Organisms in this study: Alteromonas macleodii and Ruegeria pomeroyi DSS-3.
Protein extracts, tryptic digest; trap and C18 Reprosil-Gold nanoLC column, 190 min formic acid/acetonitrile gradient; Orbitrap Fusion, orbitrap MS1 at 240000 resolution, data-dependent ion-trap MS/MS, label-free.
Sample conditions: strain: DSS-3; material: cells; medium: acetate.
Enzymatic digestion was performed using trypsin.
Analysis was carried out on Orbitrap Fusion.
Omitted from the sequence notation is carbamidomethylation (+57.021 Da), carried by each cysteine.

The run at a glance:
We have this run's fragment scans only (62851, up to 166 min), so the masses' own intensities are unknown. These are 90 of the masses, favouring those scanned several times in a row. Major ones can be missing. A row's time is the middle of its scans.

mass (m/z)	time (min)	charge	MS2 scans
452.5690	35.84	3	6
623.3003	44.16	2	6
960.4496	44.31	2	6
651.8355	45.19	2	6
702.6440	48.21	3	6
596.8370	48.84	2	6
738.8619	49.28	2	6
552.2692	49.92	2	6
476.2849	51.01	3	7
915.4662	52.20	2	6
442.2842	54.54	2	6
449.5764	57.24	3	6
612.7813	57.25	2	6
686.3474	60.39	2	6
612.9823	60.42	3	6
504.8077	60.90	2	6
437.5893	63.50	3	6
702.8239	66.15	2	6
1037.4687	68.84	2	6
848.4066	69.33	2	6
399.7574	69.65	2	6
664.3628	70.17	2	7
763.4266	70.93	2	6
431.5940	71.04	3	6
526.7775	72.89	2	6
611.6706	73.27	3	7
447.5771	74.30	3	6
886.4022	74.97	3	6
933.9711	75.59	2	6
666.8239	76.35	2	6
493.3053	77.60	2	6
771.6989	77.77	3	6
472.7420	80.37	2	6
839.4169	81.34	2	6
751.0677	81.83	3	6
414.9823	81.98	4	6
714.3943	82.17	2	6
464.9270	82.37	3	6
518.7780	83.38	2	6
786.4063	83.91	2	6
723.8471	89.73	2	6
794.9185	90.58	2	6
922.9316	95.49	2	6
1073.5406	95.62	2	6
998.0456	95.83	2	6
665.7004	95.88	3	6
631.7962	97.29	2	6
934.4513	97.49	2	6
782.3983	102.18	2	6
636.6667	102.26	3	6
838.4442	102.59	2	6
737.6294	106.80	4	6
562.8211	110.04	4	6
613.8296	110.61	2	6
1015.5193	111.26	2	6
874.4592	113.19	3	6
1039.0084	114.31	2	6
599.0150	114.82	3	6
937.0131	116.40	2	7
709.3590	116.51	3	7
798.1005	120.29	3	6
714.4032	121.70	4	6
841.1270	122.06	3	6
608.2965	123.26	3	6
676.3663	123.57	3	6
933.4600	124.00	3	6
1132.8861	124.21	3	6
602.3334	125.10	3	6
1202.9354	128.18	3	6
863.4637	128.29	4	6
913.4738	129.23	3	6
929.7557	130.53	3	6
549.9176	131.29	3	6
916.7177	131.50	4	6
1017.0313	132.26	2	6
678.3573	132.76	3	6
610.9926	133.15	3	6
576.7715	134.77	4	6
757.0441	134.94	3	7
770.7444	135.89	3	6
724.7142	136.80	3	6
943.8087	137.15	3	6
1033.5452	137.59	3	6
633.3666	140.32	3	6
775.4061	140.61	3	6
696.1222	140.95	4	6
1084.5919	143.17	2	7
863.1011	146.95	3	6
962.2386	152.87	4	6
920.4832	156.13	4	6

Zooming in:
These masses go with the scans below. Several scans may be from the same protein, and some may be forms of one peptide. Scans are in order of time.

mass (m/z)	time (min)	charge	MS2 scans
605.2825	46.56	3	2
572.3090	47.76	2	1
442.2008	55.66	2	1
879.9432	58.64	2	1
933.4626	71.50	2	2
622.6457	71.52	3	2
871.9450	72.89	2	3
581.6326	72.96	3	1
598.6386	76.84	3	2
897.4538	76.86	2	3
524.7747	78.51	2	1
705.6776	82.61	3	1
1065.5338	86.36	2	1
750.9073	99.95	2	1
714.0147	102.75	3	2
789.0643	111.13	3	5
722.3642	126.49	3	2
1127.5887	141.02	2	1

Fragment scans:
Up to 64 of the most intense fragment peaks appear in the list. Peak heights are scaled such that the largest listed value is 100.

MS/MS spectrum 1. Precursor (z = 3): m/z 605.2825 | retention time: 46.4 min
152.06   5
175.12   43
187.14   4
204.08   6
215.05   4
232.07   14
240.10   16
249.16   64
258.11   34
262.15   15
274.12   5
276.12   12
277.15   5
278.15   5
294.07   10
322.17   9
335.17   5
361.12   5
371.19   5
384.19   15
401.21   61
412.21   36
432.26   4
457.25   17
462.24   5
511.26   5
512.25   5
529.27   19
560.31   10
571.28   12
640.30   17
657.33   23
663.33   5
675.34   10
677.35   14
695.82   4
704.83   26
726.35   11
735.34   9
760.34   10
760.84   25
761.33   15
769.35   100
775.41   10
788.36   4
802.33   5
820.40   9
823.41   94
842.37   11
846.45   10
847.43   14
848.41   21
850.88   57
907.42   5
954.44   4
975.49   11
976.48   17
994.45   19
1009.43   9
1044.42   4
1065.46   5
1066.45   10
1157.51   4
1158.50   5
Suggested sequence: LYEERESSYQQPER
How sure: secure, 99%
Runners-up: none found
Source protein: PpiC domain-containing protein (SPO2145, Q5LRI3)
Fragment ions: y12++ 769.35, a2+ 249.16, y3+ 401.21, y13++ 850.88, y1+ 175.12, y11++ 704.83, y12-NH3++ 760.84, y5+ 657.33, y4+ 529.27, b8+ 994.45, y10++ 640.30, y3-NH3+ 384.19, y13-NH3++ 842.37, y12-H2O++ 760.34, b6+ 820.40, b2+ 277.15, b7+ 907.42, y4-NH3+ 512.25, y4-H2O+ 511.26, b9+ 1157.51, y11-H2O++ 695.82

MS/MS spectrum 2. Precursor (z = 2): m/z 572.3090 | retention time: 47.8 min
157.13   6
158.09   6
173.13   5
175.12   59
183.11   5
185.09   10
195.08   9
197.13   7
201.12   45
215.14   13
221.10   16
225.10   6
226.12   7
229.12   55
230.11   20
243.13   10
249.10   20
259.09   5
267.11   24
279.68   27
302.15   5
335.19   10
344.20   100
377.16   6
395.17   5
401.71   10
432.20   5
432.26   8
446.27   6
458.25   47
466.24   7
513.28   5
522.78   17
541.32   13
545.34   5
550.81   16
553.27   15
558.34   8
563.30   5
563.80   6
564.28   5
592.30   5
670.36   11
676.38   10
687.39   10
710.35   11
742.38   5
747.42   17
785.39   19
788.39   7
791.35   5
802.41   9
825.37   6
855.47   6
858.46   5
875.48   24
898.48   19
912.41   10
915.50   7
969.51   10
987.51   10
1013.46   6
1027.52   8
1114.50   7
Suggested sequence: VELDEGAVRR
How sure: secure, 99%
Runners-up: none found
Source protein: PpiC domain-containing protein (SPO2145, Q5LRI3)
Fragment ions: y6++ 344.20, y1+ 175.12, b2+ 229.12, y8++ 458.25, a2+ 201.12, y5++ 279.68, y8-NH3+ 898.48, y7-NH3+ 785.39, y9++ 522.78, internal-EL-CO 215.14, y5-NH3+ 541.32, y6-NH3+ 670.36, y6+ 687.39, internal-EL 243.13, y7++ 401.71, b9+ 969.51, y6-H2O++ 335.19, y7+ 802.41, y9-NH3+ 1027.52, y5+ 558.34, y8+ 915.50, precursor-NH3++ 563.80, y1-NH3+ 158.09, precursor-H2O++ 563.30
Further peaks fit a co-eluting peptide: EHQAMVSALR/2 at m/z 571.29, with b2+ 267.11, b3+ 395.17, y4+ 446.27, y5+ 545.34, y6+ 676.38, y7+ 747.42, y8+ 875.48

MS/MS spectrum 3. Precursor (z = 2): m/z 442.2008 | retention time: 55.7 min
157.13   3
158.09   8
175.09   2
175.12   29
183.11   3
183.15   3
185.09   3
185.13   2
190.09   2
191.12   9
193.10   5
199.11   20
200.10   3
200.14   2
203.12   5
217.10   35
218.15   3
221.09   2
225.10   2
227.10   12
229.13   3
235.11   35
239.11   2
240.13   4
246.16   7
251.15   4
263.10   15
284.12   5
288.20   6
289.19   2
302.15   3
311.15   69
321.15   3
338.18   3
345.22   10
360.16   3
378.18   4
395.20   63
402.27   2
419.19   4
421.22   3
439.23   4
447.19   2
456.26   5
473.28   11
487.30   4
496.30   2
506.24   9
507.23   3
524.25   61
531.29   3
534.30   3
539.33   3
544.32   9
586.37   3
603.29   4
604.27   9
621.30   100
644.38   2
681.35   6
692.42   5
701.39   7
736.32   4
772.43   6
Suggested sequence: FDPEGYR
How sure: secure, 99%
Runners-up: none found
Source protein: PpiC domain-containing protein (SPO2145, Q5LRI3)
Fragment ions: y5+ 621.30, y5++ 311.15, y3+ 395.20, y4+ 524.25, a2+ 235.11, y1+ 175.12, internal-PE-CO 199.11, b2+ 263.10, internal-PE 227.10, y5-NH3+ 604.27, y4-H2O+ 506.24, y1-NH3+ 158.09, internal-PEG 284.12, internal-GY-CO 193.10, y3-NH3+ 378.18, y6+ 736.32, y5-H2O+ 603.29, y5-H2O++ 302.15, y2+ 338.18, y2-NH3+ 321.15, internal-GY 221.09, internal-PEGY 447.19
Further peaks fit a co-eluting peptide: LTHSIEVAQVAR/3 at m/z 441.92, with y2+ 246.16, y3+ 345.22, b4+ 439.23, y4+ 473.28, y5+ 544.32, b6+ 681.35, y7+ 772.43

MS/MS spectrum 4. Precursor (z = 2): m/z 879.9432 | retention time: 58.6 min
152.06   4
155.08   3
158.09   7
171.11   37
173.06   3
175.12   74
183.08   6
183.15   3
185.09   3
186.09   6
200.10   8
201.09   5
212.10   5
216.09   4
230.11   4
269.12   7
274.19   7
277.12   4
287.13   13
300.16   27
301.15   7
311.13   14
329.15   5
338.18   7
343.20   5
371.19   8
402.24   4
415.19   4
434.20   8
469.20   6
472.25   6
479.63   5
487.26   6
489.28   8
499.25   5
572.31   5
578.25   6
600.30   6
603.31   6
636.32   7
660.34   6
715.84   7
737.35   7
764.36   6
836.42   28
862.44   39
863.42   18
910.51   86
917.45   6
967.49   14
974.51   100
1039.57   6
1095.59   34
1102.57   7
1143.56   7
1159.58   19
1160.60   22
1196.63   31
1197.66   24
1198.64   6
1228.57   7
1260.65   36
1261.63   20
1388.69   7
Suggested sequence: GIEAQTGQPLQM(ox)SQVR
How sure: secure, 99%
Runners-up: none found
Source protein: PpiC domain-containing protein (SPO2145, Q5LRI3)
Fragment ions: y8+ 974.51, y8-CH4SO+ 910.51, y1+ 175.12, b2+ 171.11, y10-CH4SO+ 1095.59, y11-CH4SO+ 1196.63, b3+ 300.16, y10+ 1159.58, internal-EAQ-H2O 311.13, internal-QTG 287.13, b4+ 371.19, y4+ 489.28, internal-AQ 200.10, y2+ 274.19, y1-NH3+ 158.09, y9+ 1102.57, internal-QTG-H2O 269.12, y5+ 636.32, y12+ 1388.69, b6+ 600.30, internal-GQ 186.09, y6+ 764.36, internal-EA-H2O 183.08, y4-NH3+ 472.25, internal-EA 201.09, internal-QT-H2O 212.10, b5+ 499.25, y5-CH4SO+ 572.31, a4+ 343.20, internal-EAQ 329.15, y3+ 402.24, internal-QT 230.11, internal-QTGQ 415.19

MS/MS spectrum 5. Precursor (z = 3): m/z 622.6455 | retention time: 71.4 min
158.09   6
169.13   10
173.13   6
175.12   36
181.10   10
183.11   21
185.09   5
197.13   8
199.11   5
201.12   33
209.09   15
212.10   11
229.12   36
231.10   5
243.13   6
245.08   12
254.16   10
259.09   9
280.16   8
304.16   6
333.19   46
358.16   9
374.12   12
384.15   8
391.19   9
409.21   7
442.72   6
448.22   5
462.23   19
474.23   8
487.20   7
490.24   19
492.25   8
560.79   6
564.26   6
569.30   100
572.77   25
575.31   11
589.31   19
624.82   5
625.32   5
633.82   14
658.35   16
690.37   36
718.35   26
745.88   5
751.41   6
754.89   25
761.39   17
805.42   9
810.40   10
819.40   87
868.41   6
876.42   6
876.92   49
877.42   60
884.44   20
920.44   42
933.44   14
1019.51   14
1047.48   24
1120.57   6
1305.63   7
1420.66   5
Suggested sequence: LDEELEPRPEPLDSAR
How sure: secure, 99%
Runners-up: none found
Source protein: PpiC domain-containing protein (SPO2145, Q5LRI3)
Fragment ions: y10++ 569.30, y14++ 819.40, y15++ isotope 877.42, y15++ 876.92, y3+ 333.19, y1+ 175.12, y12++ 690.37, b2+ 229.12, a2+ 201.12, y13++ 754.89, y8+ 884.44, y6+ 658.35, y11++ 633.82, internal-DE 245.08, internal-DEE 374.12, y14-H2O++ 810.40, internal-PR 254.16, b3+ 358.16, internal-EE 259.09, b4+ 487.20, b11+ 1305.63, y10-NH3+ 1120.57, internal-EL 243.13, y1-NH3+ 158.09, y10-NH3++ 560.79, y15-NH3++ 868.41, y4+ 448.22, internal-EE-CO 231.10, y11-H2O++ isotope 625.32, y13-H2O++ 745.88, y11-H2O++ 624.82
Further peaks fit a co-eluting peptide: VPNGDWIATDR/2 at m/z 622.31, with b2+ 197.13, y3+ 391.19, y4+ 462.23, y5+ 575.31, y6+ 761.39, y7+ 876.42, y8+ 933.44, y9+ 1047.48

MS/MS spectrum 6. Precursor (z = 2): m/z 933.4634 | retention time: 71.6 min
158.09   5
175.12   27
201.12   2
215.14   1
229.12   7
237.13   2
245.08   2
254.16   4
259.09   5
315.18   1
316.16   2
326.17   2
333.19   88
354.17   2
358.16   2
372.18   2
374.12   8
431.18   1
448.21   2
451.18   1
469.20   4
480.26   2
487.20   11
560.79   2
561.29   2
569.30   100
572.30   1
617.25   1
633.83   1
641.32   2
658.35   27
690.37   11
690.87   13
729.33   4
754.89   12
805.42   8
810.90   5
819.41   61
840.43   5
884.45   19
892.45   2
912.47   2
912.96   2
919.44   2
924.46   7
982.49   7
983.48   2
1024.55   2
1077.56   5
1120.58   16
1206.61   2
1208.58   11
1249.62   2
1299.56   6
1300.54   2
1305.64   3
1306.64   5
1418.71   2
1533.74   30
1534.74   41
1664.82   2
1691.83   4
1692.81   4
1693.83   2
The same neutral mass as scan 5, in a different charge state and at about the same time. The peaks in common include that scan's y4+, y6+, y8+, y10++, y11++, y12++, y13++ and y14++.
Suggested sequence: LDEELEPRPEPLDSAR
How sure: secure, 99%
Runners-up: none found
Source protein: PpiC domain-containing protein (SPO2145, Q5LRI3)
Fragment ions: y10++ 569.30, y3+ 333.19, y14++ 819.41, b13+ isotope 1534.74, b13+ 1533.74, y1+ 175.12, y6+ 658.35, y8+ 884.45, y10-NH3+ 1120.58, y12++ isotope 690.87, y13++ 754.89, y12++ 690.37, b10+ 1208.58, b4+ 487.20, internal-DEE 374.12, b2+ 229.12, precursor-H2O++ 924.46, y1-NH3+ 158.09, internal-EE 259.09, b11+ isotope 1306.64, internal-PR 254.16, b6+ 729.33, b4-H2O+ 469.20, b11+ 1305.64, b3+ 358.16, y5+ 561.29, internal-PLD 326.17, y6-NH3+ 641.32, y4+ 448.21, b12+ 1418.71, internal-DE 245.08, a2+ 201.12, internal-EEL 372.18, internal-EPRP 480.26, internal-EEL-H2O 354.17, y11-NH3+ 1249.62, y3-NH3+ 316.16, y10-NH3++ 560.79, y3-H2O+ 315.18, y4-NH3+ 431.18, y11++ 633.83

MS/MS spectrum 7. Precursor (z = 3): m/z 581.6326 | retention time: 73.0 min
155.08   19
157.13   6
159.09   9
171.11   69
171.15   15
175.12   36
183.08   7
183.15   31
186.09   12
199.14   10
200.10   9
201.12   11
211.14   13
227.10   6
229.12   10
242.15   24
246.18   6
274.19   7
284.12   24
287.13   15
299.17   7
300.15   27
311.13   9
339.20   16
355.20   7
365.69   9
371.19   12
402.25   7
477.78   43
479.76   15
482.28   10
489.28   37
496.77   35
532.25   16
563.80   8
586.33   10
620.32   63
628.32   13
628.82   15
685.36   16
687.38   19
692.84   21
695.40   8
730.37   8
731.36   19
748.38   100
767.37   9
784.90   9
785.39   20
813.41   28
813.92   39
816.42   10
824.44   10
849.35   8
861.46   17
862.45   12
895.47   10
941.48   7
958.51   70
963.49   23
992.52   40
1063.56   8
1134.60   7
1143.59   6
Compared with scan 4, the neutral mass is about 16.00 Da lighter. Recurring here: scan 4's b2+, b3+, b4+, y1+, y2+, y3+ and y4+. Shifted by that mass: scan 4's y5+ to 620.32, y6+ to 748.38, y8+ to 958.51, y10+ to 1143.59.
Suggested sequence: GIEAQTGQPLQMSQVR
How sure: secure, 99%
Runners-up: none found
Source protein: PpiC domain-containing protein (SPO2145, Q5LRI3)
Fragment ions: y6+ 748.38, y8+ 958.51, b2+ 171.11, y5+ 620.32, y4+ 489.28, y1+ 175.12, internal-PL-CO 183.15, b3+ 300.15, internal-LQ 242.15, y7+ 861.46, internal-QPL 339.20, internal-QTG 287.13, y8++ 479.76, internal-PL 211.14, internal-GQ 186.09, b4+ 371.19, b8-H2O+ 767.37, y6-H2O++ 365.69, internal-AQ 200.10, y6-H2O+ 730.37, y2+ 274.19, y8-NH3+ 941.48, y3+ 402.25, y10+ 1143.59
Further peaks fit a co-eluting peptide: GPEVDIAAPAENVHVAR/3 at m/z 582.30, with b2+ 155.08, b3+ 284.12, y4+ 482.28, y6+ 695.40, y7+ 824.44, y8+ 895.47, y9+ 992.52, y10+ 1063.56, y11+ 1134.60

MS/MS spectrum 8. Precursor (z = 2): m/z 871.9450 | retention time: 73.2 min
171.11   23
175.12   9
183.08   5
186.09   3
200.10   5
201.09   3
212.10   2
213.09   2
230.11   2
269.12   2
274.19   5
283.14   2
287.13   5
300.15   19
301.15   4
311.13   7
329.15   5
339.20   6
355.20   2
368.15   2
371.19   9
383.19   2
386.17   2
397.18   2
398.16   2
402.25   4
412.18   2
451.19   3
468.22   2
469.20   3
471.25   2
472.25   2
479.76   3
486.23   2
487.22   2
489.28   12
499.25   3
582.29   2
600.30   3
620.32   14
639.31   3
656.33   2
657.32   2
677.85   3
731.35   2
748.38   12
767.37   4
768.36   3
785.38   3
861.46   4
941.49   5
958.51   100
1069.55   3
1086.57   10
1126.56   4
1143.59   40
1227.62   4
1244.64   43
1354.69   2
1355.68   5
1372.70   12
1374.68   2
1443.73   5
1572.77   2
The same neutral mass as scan 7, at another charge and at about the same time. Recurring here: that scan's y3+, y4+, y5+, y6+, y7+, y8+, y8++ and y10+.
Suggested sequence: GIEAQTGQPLQMSQVR
How sure: secure, 99%
Runners-up: none found
Source protein: PpiC domain-containing protein (SPO2145, Q5LRI3)
Fragment ions: y8+ 958.51, y11+ 1244.64, y10+ 1143.59, b2+ 171.11, b3+ 300.15, y5+ 620.32, y6+ 748.38, y4+ 489.28, y12+ 1372.70, y9+ 1086.57, b4+ 371.19, y1+ 175.12, internal-EAQ-H2O 311.13, internal-QPL 339.20, y13+ 1443.73, internal-AQ 200.10, y12-NH3+ 1355.68, internal-EAQ 329.15, y8-NH3+ 941.49, internal-QTG 287.13, internal-EA-H2O 183.08, y2+ 274.19, b8-H2O+ 767.37, y10-NH3+ 1126.56, y3+ 402.25, y11-NH3+ 1227.62, y7+ 861.46, b6+ 600.30, b5+ 499.25, y9-NH3+ 1069.55, y8++ 479.76, b8+ 785.38, internal-GQ 186.09, y12-H2O++ 677.85, internal-EA 201.09, b7-H2O+ 639.31, internal-QT 230.11, b6-H2O+ 582.29, y12-H2O+ 1354.69, internal-QTG-H2O 269.12, internal-QT-H2O 212.10, y14+ 1572.77, a5+ 471.25, y4-NH3+ 472.25, y6-NH3+ 731.35, b7+ 657.32, internal-GQP 283.14

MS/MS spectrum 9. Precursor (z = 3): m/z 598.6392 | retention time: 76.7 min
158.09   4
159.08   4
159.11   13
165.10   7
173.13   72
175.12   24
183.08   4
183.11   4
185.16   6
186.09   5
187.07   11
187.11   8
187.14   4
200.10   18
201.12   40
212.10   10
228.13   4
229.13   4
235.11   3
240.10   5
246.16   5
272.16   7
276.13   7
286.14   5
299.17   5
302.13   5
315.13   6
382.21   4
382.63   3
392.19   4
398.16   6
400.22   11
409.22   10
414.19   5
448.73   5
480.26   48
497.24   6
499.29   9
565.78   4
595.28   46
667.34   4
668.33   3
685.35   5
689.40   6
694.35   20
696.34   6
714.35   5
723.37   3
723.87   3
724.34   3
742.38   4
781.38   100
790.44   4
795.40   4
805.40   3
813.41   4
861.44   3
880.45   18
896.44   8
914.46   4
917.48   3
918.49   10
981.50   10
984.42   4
Suggested sequence: TVAQVGEQTVSVDAYAR
How sure: secure, 99%
Runners-up: none found
Source protein: PpiC domain-containing protein (SPO2145, Q5LRI3)
Fragment ions: y7+ 781.38, a2+ 173.13, y4+ 480.26, y5+ 595.28, b2+ 201.12, y1+ 175.12, y6+ 694.35, y8+ 880.45, internal-AQ 200.10, internal-VS-CO 159.11, internal-GE 187.07, b4+ 400.22, y3+ 409.22, y9+ 981.50, b5+ 499.29, internal-VS 187.11, b9-H2O+ 896.44, b3+ 272.16, internal-GEQ 315.13, b7+ 685.35, internal-VGE 286.14, y2+ 246.16, internal-VAQ 299.17, internal-SVD 302.13, internal-QVGE 414.19, y1-NH3+ 158.09, b8-H2O+ 795.40, internal-QV 228.13, b9+ 914.46, b7-H2O+ 667.34, internal-GE-CO 159.08, y3-NH3+ 392.19, b8+ 813.41, b2-H2O+ 183.11, b4-H2O+ 382.21, b7-NH3+ 668.33, internal-AY 235.11

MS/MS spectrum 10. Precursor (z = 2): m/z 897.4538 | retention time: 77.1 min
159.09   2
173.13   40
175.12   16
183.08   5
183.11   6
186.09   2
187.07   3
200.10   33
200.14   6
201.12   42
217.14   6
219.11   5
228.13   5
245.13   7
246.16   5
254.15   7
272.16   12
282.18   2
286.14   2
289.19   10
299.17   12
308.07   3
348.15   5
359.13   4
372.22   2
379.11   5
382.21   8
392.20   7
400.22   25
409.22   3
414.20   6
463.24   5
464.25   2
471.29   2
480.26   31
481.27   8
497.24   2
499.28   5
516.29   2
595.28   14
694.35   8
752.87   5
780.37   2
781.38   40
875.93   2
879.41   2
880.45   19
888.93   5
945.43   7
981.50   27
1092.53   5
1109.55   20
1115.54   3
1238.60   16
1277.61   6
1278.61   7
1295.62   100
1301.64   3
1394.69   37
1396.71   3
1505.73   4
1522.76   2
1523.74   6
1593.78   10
The same neutral mass as scan 9, in a different charge state and at about the same time. Shared peaks include scan 9's y2+, y3+, y4+, y5+, y6+, y7+, y8+ and y9+.
Suggested sequence: TVAQVGEQTVSVDAYAR
How sure: secure, 99%
Runners-up: none found
Source protein: PpiC domain-containing protein (SPO2145, Q5LRI3)
Fragment ions: y12+ 1295.62, b2+ 201.12, y7+ 781.38, a2+ 173.13, y13+ 1394.69, internal-AQ 200.10, y4+ 480.26, y9+ 981.50, b4+ 400.22, y10+ 1109.55, y8+ 880.45, y1+ 175.12, y11+ 1238.60, y5+ 595.28, internal-VAQ 299.17, b3+ 272.16, y15+ 1593.78, b4-H2O+ 382.21, y6+ 694.35, y12-H2O+ isotope 1278.61, b3-H2O+ 254.15, b2-H2O+ 183.11, y12-H2O+ 1277.61, internal-QVGE 414.20, internal-QV-CO 200.14, y10-NH3+ 1092.53, y2+ 246.16, b5+ 499.28, y14-H2O++ 752.87, internal-QV 228.13, y14-NH3+ 1505.73, internal-GE 187.07, y3+ 409.22, a4+ 372.22, y14+ 1522.76, internal-VGE 286.14

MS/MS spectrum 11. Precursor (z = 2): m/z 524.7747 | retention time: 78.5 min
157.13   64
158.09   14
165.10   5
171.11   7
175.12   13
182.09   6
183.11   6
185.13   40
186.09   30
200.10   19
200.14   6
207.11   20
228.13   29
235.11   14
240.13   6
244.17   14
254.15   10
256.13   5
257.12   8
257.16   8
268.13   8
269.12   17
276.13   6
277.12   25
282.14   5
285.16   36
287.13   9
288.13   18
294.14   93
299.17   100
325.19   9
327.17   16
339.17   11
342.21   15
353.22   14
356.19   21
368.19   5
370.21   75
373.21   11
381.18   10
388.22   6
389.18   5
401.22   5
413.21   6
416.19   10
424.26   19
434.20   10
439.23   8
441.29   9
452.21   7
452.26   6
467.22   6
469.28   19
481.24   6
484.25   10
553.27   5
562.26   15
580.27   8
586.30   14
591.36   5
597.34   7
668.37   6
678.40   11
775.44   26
Suggested sequence: ALNAVQASFQ
How sure: secure, 99%
Runners-up: none found
Source protein: PpiC domain-containing protein (SPO2145, Q5LRI3)
Fragment ions: b3+ 299.17, y2+ 294.14, b4+ 370.21, a2+ 157.13, b2+ 185.13, internal-NAV 285.16, internal-NA 186.09, internal-LN 228.13, y2-NH3+ 277.12, internal-SF-CO 207.11, b5+ 469.28, internal-QA 200.10, internal-QAS-H2O 269.12, y5-H2O+ 562.26, a4+ 342.21, internal-SF 235.11, internal-NA-CO 158.09, y3+ 381.18, y4-H2O+ 434.20, internal-QAS 287.13, y5+ 580.27, y4+ 452.21, internal-AV 171.11, b6+ 597.34, b7+ 668.37, internal-LN-CO 200.14, y2-H2O+ 276.13, internal-NAVQ 413.21, b3-NH3+ 282.14

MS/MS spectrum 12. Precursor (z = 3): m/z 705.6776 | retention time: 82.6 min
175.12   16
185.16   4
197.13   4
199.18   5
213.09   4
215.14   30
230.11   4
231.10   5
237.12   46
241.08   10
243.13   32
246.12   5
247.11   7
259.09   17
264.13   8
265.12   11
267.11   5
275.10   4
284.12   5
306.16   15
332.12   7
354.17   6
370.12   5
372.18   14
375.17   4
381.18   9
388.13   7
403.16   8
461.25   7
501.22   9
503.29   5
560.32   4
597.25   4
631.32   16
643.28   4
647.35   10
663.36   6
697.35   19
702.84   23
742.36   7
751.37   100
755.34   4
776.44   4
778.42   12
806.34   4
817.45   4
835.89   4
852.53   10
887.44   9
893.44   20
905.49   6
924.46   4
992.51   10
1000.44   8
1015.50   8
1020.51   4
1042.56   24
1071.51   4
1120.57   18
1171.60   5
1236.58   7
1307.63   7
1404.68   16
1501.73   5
Suggested sequence: LEEELPPADTDELTQMKR
How sure: secure, 99%
Runners-up: none found
Source protein: PpiC domain-containing protein (SPO2145, Q5LRI3)
Fragment ions: y13++ 751.37, b2+ 243.13, a2+ 215.14, y12++ 702.84, internal-EE 259.09, y1+ 175.12, y12+ 1404.68, b3+ 372.18, internal-EE-H2O 241.08, b4+ 501.22, internal-PPAD 381.18, y13-H2O++ 742.36, y11+ 1307.63, y10+ 1236.58, internal-EEE 388.13, y5+ 663.36, y7+ 905.49, b3-H2O+ 354.17, y13+ 1501.73, internal-PAD 284.12, internal-EE-CO 231.10, internal-EEE-H2O 370.12, y8+ 1020.51, internal-TQ 230.11, y6+ 776.44, internal-PPADTD 597.25
Further peaks fit a co-eluting peptide: TYYTAGFHEPGAGLSVATNR/3 at m/z 704.67, with b2+ 265.12, y4+ 461.25, y5+ 560.32, y6+ 647.35, y8+ 817.45, y11+ 1042.56, y12+ 1171.60

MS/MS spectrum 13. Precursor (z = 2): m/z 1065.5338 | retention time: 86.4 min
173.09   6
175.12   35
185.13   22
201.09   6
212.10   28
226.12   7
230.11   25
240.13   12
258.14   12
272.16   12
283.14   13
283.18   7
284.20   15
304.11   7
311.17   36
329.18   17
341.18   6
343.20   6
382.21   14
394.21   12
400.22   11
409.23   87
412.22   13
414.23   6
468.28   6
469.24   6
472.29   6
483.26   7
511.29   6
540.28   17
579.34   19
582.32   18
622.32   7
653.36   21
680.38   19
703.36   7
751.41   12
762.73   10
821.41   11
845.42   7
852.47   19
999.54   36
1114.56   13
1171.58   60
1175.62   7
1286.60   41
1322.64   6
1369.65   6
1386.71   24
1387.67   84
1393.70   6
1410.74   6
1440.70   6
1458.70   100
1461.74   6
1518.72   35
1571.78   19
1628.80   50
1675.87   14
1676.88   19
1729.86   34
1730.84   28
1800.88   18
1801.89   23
Suggested sequence: AASVATGLATDGDFTATGLPHR at M+1
How sure: secure, 99%
Runners-up: none found
Source protein: PpiC domain-containing protein (SPO2145, Q5LRI3)
Fragment ions: y14+ 1458.70, y3+ 409.23, y13+ 1387.67, y11+ 1171.58, y16+ 1628.80, y12+ 1286.60, y9+ 999.54, b4-H2O+ 311.17, y1+ 175.12, y17+ 1729.86, b3-H2O+ 212.10, b3+ 230.11, y18+ isotope 1801.89, internal-LA 185.13, b8-H2O+ 653.36, y6+ 680.38, y8+ 852.47, y15+ 1571.78, y5+ 579.34, y18+ 1800.88, b4+ 329.18, b7-H2O+ 540.28, b5-H2O+ 382.21, y10+ 1114.56, internal-ASV 258.14, y7+ 751.41, internal-VAT 272.16, internal-ASV-H2O 240.13, b5+ 400.22, b6-H2O+ 483.26, internal-ATGL 343.20, y13-H2O+ 1369.65, y14-H2O+ 1440.70, internal-AT 173.09

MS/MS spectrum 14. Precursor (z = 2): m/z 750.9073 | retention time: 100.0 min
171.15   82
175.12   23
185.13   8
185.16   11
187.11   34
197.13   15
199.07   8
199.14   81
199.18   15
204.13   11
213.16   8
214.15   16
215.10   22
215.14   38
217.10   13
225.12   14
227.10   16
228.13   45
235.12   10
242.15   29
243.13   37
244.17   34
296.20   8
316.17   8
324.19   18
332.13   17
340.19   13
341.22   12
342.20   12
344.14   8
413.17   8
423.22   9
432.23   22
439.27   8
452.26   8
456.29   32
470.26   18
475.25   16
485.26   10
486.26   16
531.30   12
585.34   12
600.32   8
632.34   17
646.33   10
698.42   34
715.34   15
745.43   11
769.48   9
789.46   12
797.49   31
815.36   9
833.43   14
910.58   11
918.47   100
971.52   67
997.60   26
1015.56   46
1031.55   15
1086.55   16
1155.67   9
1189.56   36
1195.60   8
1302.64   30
Suggested sequence: EIVQIPAFQGVDGK
How sure: probable, 90%
Runners-up: none found
Source protein: PpiC domain-containing protein (SPO2145, Q5LRI3)
Fragment ions: y9+ 918.47, a2+ 215.14, b2+ 243.13, y2-NH3+ 187.11, b4+ 470.26, b3-H2O+ 324.19, y5+ 475.25, y10+ 1031.55, b2-H2O+ 225.12, internal-IVQ 341.22, b3+ 342.20, y2+ 204.13, internal-PAFQGV 600.32, b4-H2O+ 452.26
Further peaks fit a co-eluting peptide: DVESASLVIEPLAR/2 at m/z 749.91, with y1+ 175.12, b2+ 215.10, b3+ 344.14, y4+ 456.29, y5+ 585.34, y6+ 698.42, y7+ 797.49, y9+ 997.60, y11+ 1155.67

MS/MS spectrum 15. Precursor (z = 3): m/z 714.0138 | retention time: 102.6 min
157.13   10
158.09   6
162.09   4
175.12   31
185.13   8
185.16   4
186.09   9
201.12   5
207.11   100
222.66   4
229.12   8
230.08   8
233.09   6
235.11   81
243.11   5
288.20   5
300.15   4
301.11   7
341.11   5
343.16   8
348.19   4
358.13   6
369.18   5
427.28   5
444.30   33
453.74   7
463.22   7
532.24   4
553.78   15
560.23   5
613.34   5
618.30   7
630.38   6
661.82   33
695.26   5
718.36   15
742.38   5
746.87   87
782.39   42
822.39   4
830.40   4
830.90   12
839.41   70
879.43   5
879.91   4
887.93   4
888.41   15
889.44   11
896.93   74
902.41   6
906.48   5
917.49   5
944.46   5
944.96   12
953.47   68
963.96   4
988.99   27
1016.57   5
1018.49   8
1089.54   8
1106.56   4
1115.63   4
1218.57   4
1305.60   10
Suggested sequence: YALDNAGLSEAEFEADLRR
How sure: secure, 99%
Runners-up: none found
Source protein: PpiC domain-containing protein (SPO2145, Q5LRI3)
Fragment ions: a2+ 207.11, y13++ 746.87, b2+ 235.11, y16++ 896.93, y15++ 839.41, y17++ 953.47, y14++ 782.39, y3+ 444.30, y11++ 661.82, y1+ 175.12, y18++ 988.99, y12++ 718.36, b9-NH3+ 888.41, y9++ 553.78, y17-NH3++ 944.96, y15-NH3++ 830.90, y11-NH3+ 1305.60, internal-AL-CO 157.13, internal-NA 186.09, internal-LDN 343.16, internal-DN 230.08, internal-LD 229.12, y9-NH3+ 1089.54, internal-AL 185.13, y8-NH3+ 1018.49, y10++ 618.30, y7++ 453.74, internal-DNA 301.11, b4+ 463.22, internal-DNAG 358.13, y1-NH3+ 158.09, internal-NAG 243.11, y7+ 906.48, y6-NH3+ 742.38, internal-LS 201.12, y5-NH3+ 613.34, b5-NH3+ 560.23, y17-H2O++ 944.46, y3-NH3+ 427.28, y10-NH3+ 1218.57, y3++ 222.66, internal-ALD 300.15, y16-H2O++ 887.93, b3+ 348.19, y15-H2O++ 830.40, y9+ 1106.56

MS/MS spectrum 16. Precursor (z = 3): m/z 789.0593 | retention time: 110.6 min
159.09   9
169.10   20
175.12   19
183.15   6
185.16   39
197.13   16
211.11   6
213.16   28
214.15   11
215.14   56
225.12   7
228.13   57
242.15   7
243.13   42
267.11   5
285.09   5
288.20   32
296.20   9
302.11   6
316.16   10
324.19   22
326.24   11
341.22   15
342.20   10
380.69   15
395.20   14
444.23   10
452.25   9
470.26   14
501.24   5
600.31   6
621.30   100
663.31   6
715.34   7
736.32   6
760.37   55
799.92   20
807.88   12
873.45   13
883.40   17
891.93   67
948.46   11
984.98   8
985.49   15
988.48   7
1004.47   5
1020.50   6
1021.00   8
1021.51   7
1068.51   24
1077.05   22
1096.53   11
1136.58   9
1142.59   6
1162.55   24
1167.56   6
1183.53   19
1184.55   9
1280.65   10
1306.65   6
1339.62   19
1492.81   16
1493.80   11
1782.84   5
Compared with scan 14, this peptide measures about 864.36 Da heavier. Shared peaks include scan 14's b2+, b3+ and b4+. Moved by the same mass: scan 14's y5+ to 1339.62 (y12+ here), y9+ to 1782.84 (y16+ here).
Suggested sequence: EIVQIPAFQGVDGKFDPEGYR
How sure: probable, 90%
Runners-up: none found
Source protein: PpiC domain-containing protein (SPO2145, Q5LRI3)
Fragment ions: y5+ 621.30, y16++ 891.93, internal-VQ 228.13, a2+ 215.14, b2+ 243.13, y9+ 1068.51, b3-H2O+ 324.19, internal-PA 169.10, y12+ 1339.62, y10+ 1183.53, y1+ 175.12, y7+ 883.40, internal-IVQ 341.22, b4+ 470.26, y3+ 395.20, y14++ 807.88, internal-QI-CO 214.15, y17++ 948.46, internal-PAFQ 444.23, b12-NH3+ 1280.65, internal-PAF 316.16, b3+ 342.20, b4-H2O+ 452.25, b2-H2O+ 225.12, internal-QI 242.15, y6+ 736.32, internal-PAFQGV 600.31, internal-PAFQG 501.24, y16+ 1782.84
Further peaks fit a co-eluting peptide: LVLAPRPVSLSEDDLPMEDLR/3 at m/z 789.09, with b2+ 213.16, y2+ 288.20, b3+ 326.24, y5+ 663.31, y6+ 760.37, y7+ 873.45

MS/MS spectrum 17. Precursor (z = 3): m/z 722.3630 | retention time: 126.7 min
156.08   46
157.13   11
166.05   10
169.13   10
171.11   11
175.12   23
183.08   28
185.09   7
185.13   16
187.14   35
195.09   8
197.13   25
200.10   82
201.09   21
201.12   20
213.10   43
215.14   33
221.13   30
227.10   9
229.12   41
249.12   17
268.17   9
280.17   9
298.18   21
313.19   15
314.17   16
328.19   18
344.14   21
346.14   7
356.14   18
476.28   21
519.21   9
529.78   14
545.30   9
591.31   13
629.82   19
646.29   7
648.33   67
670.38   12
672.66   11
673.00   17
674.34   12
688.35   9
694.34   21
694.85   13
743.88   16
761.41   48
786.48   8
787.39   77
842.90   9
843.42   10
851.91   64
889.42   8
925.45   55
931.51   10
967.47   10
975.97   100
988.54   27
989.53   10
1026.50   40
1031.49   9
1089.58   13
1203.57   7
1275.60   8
Suggested sequence: ITTFESVEAELRDELAGER
How sure: secure, 99%
Runners-up: none found
Source protein: PpiC domain-containing protein (SPO2145, Q5LRI3)
Fragment ions: y17++ 975.97, y14++ 787.39, y15++ 851.91, y16++ 925.45, internal-VE 229.12, y18++ 1026.50, a2+ 187.14, b2+ 215.14, internal-TF-CO 221.13, internal-EA-H2O 183.08, b2-H2O+ 197.13, y1+ 175.12, internal-EA 201.09, y12++ 694.34, b3-H2O+ 298.18, internal-VE-CO 201.12, y11++ 629.82, internal-TF 249.12, internal-AEL 314.17, internal-LA 185.13, y13++ 743.88, y9++ 529.78, y6+ 674.34, internal-LA-CO 157.13, y17-NH3++ 967.47, y15-H2O++ 842.90, y5+ 545.30, b8-H2O+ 889.42

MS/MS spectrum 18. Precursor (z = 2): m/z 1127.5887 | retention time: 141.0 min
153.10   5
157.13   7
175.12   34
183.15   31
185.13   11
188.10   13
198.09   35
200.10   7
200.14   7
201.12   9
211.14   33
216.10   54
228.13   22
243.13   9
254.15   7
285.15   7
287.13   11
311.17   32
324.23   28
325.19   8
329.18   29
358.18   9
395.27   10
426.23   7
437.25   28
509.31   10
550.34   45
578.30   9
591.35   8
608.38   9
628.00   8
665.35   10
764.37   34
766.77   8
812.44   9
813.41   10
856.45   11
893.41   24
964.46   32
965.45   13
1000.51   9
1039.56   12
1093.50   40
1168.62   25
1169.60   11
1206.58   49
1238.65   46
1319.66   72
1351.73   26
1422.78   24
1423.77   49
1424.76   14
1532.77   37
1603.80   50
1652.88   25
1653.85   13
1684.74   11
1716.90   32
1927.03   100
Suggested sequence: ALSAQMTQALAQNLFDIYVR at M+1
How sure: probable, 90%
Runners-up: ALSAQMTQ(deam)ALAQNLFDIYVR - outside chance, 10%
Source protein: PpiC domain-containing protein (SPO2145, Q5LRI3)
Fragment ions, taking the likeliest candidate: y12+ isotope 1423.77, y10+ 1238.65, y4+ 550.34, y1+ 175.12, y3+ 437.25, y11+ 1351.73, y12+ 1422.78, y8+ 1039.56, b2+ 185.13, y5+ 665.35, y6+ 812.44, b4-H2O+ 325.19, b3-H2O+ 254.15, a2+ 157.13

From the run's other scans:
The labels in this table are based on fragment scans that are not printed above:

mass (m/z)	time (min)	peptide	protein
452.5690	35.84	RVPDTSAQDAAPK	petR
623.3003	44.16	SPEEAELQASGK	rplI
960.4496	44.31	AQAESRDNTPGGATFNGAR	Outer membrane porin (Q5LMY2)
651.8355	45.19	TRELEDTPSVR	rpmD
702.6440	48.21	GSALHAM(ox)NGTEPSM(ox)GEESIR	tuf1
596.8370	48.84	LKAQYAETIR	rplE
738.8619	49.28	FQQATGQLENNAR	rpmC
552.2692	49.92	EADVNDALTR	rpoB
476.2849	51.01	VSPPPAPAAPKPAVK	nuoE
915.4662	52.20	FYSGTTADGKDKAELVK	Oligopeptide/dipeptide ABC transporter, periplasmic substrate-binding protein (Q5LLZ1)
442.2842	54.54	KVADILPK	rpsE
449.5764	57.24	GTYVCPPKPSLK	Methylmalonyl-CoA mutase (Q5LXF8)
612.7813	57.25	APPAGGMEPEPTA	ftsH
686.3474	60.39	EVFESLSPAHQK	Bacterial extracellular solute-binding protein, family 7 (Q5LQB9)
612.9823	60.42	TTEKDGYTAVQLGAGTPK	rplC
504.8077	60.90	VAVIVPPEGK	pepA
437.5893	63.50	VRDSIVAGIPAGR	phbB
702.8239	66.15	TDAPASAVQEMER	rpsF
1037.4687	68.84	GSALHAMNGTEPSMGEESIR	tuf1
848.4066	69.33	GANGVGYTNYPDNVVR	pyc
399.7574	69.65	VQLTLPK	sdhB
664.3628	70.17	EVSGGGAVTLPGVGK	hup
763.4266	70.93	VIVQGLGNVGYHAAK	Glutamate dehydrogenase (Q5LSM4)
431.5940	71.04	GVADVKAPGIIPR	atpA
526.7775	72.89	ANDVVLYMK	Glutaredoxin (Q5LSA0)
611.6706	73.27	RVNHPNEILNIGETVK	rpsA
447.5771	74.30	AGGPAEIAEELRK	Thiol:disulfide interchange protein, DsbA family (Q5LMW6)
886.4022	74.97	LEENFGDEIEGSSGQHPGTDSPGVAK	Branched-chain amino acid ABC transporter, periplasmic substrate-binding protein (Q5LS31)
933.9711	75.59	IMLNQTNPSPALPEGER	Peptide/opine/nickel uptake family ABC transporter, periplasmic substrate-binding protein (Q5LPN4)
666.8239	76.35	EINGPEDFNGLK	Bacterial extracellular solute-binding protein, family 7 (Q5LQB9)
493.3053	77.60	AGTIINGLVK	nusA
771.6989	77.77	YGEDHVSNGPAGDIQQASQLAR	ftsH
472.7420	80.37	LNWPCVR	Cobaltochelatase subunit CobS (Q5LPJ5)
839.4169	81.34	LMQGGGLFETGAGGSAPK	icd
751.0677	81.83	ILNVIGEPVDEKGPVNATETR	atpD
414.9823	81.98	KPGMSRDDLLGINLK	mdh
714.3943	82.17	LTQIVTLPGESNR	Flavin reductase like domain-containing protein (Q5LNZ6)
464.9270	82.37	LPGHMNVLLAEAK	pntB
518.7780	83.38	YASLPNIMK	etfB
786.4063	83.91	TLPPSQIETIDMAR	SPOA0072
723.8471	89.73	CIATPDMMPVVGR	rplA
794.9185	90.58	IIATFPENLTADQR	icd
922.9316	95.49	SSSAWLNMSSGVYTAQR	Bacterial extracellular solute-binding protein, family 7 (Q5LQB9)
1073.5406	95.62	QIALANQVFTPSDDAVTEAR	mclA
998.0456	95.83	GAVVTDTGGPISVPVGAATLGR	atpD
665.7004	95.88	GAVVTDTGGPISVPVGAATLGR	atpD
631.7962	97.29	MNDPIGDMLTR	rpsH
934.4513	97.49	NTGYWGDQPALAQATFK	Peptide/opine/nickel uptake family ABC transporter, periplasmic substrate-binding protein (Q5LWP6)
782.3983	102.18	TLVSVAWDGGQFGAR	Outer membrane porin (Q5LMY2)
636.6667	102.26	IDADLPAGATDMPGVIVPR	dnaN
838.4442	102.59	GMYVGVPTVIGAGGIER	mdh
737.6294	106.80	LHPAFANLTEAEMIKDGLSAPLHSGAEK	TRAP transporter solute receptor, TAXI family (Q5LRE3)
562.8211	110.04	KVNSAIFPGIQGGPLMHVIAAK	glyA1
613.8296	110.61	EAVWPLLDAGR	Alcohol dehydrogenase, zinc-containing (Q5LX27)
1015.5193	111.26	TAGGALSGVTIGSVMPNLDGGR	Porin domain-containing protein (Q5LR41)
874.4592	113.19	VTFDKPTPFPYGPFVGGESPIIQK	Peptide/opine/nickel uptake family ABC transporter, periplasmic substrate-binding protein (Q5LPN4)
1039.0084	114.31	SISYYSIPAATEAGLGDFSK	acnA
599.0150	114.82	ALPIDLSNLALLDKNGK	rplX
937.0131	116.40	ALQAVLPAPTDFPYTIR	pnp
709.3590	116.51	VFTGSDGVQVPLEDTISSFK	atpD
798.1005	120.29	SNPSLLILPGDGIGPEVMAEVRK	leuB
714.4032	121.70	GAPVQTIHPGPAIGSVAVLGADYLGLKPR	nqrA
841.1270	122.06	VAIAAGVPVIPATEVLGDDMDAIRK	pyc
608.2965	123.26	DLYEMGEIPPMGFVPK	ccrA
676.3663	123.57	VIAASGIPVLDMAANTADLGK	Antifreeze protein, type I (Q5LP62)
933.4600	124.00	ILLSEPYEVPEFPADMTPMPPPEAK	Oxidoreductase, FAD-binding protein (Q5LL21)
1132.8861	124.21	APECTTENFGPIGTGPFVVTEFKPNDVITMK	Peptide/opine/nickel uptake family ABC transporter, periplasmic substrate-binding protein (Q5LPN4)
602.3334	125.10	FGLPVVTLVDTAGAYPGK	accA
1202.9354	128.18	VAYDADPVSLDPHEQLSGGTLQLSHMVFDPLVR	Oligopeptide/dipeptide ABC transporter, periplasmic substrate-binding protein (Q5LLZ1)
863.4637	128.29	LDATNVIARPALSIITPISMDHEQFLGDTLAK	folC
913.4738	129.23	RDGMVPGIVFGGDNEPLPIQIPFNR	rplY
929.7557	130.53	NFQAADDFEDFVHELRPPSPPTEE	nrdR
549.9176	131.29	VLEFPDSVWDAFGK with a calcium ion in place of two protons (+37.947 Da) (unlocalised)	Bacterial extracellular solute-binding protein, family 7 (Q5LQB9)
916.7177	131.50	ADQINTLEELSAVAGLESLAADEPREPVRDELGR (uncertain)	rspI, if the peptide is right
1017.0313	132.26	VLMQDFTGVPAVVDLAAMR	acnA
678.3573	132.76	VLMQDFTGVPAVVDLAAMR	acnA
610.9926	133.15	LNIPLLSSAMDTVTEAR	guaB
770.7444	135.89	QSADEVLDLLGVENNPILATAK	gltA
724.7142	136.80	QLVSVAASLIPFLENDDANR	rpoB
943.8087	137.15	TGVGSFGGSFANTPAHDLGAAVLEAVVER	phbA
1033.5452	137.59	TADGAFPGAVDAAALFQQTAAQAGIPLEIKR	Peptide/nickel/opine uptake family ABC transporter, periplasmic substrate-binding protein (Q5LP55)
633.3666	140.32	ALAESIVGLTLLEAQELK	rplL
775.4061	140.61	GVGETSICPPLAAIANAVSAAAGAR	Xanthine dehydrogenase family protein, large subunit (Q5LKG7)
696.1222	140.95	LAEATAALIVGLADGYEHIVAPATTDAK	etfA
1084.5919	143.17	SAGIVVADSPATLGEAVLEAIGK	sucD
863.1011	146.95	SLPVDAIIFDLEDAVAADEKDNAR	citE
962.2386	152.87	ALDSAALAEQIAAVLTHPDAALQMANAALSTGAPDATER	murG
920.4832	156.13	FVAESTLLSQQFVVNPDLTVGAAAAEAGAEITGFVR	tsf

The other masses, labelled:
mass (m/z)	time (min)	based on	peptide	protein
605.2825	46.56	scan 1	LYEERESSYQQPER	PpiC domain-containing protein (Q5LRI3)
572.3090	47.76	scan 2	VELDEGAVRR	PpiC domain-containing protein (Q5LRI3)
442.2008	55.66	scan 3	FDPEGYR	PpiC domain-containing protein (Q5LRI3)
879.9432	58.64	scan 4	GIEAQTGQPLQM(ox)SQVR	PpiC domain-containing protein (Q5LRI3)
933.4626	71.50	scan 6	LDEELEPRPEPLDSAR	PpiC domain-containing protein (Q5LRI3)
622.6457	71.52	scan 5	LDEELEPRPEPLDSAR	PpiC domain-containing protein (Q5LRI3)
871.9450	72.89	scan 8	GIEAQTGQPLQMSQVR	PpiC domain-containing protein (Q5LRI3)
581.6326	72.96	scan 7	GIEAQTGQPLQMSQVR	PpiC domain-containing protein (Q5LRI3)
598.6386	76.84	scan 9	TVAQVGEQTVSVDAYAR	PpiC domain-containing protein (Q5LRI3)
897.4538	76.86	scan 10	TVAQVGEQTVSVDAYAR	PpiC domain-containing protein (Q5LRI3)
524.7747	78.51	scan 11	ALNAVQASFQ	PpiC domain-containing protein (Q5LRI3)
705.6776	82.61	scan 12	LEEELPPADTDELTQMKR	PpiC domain-containing protein (Q5LRI3)
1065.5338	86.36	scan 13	AASVATGLATDGDFTATGLPHR at M+1	PpiC domain-containing protein (Q5LRI3)
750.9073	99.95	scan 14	EIVQIPAFQGVDGK	PpiC domain-containing protein (Q5LRI3)
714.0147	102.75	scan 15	YALDNAGLSEAEFEADLRR	PpiC domain-containing protein (Q5LRI3)
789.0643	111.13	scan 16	EIVQIPAFQGVDGKFDPEGYR	PpiC domain-containing protein (Q5LRI3)
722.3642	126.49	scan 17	ITTFESVEAELRDELAGER	PpiC domain-containing protein (Q5LRI3)
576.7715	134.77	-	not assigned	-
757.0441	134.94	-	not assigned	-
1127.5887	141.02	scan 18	ALSAQMTQALAQNLFDIYVR at M+1	PpiC domain-containing protein (Q5LRI3)

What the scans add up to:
- Scans 1, 2, 3, 4, 5, 6, 7, 8, 9, 10, 11, 12, 13, 14, 15, 16, 17 and 18: 14 peptides of PpiC domain-containing protein (SPO2145, Q5LRI3). These scans cover residues 38-54, 62-77, 114-153, 243-266, 356-374, 454-469, 489-510, 554-591 and 605-614 of its 614 residues.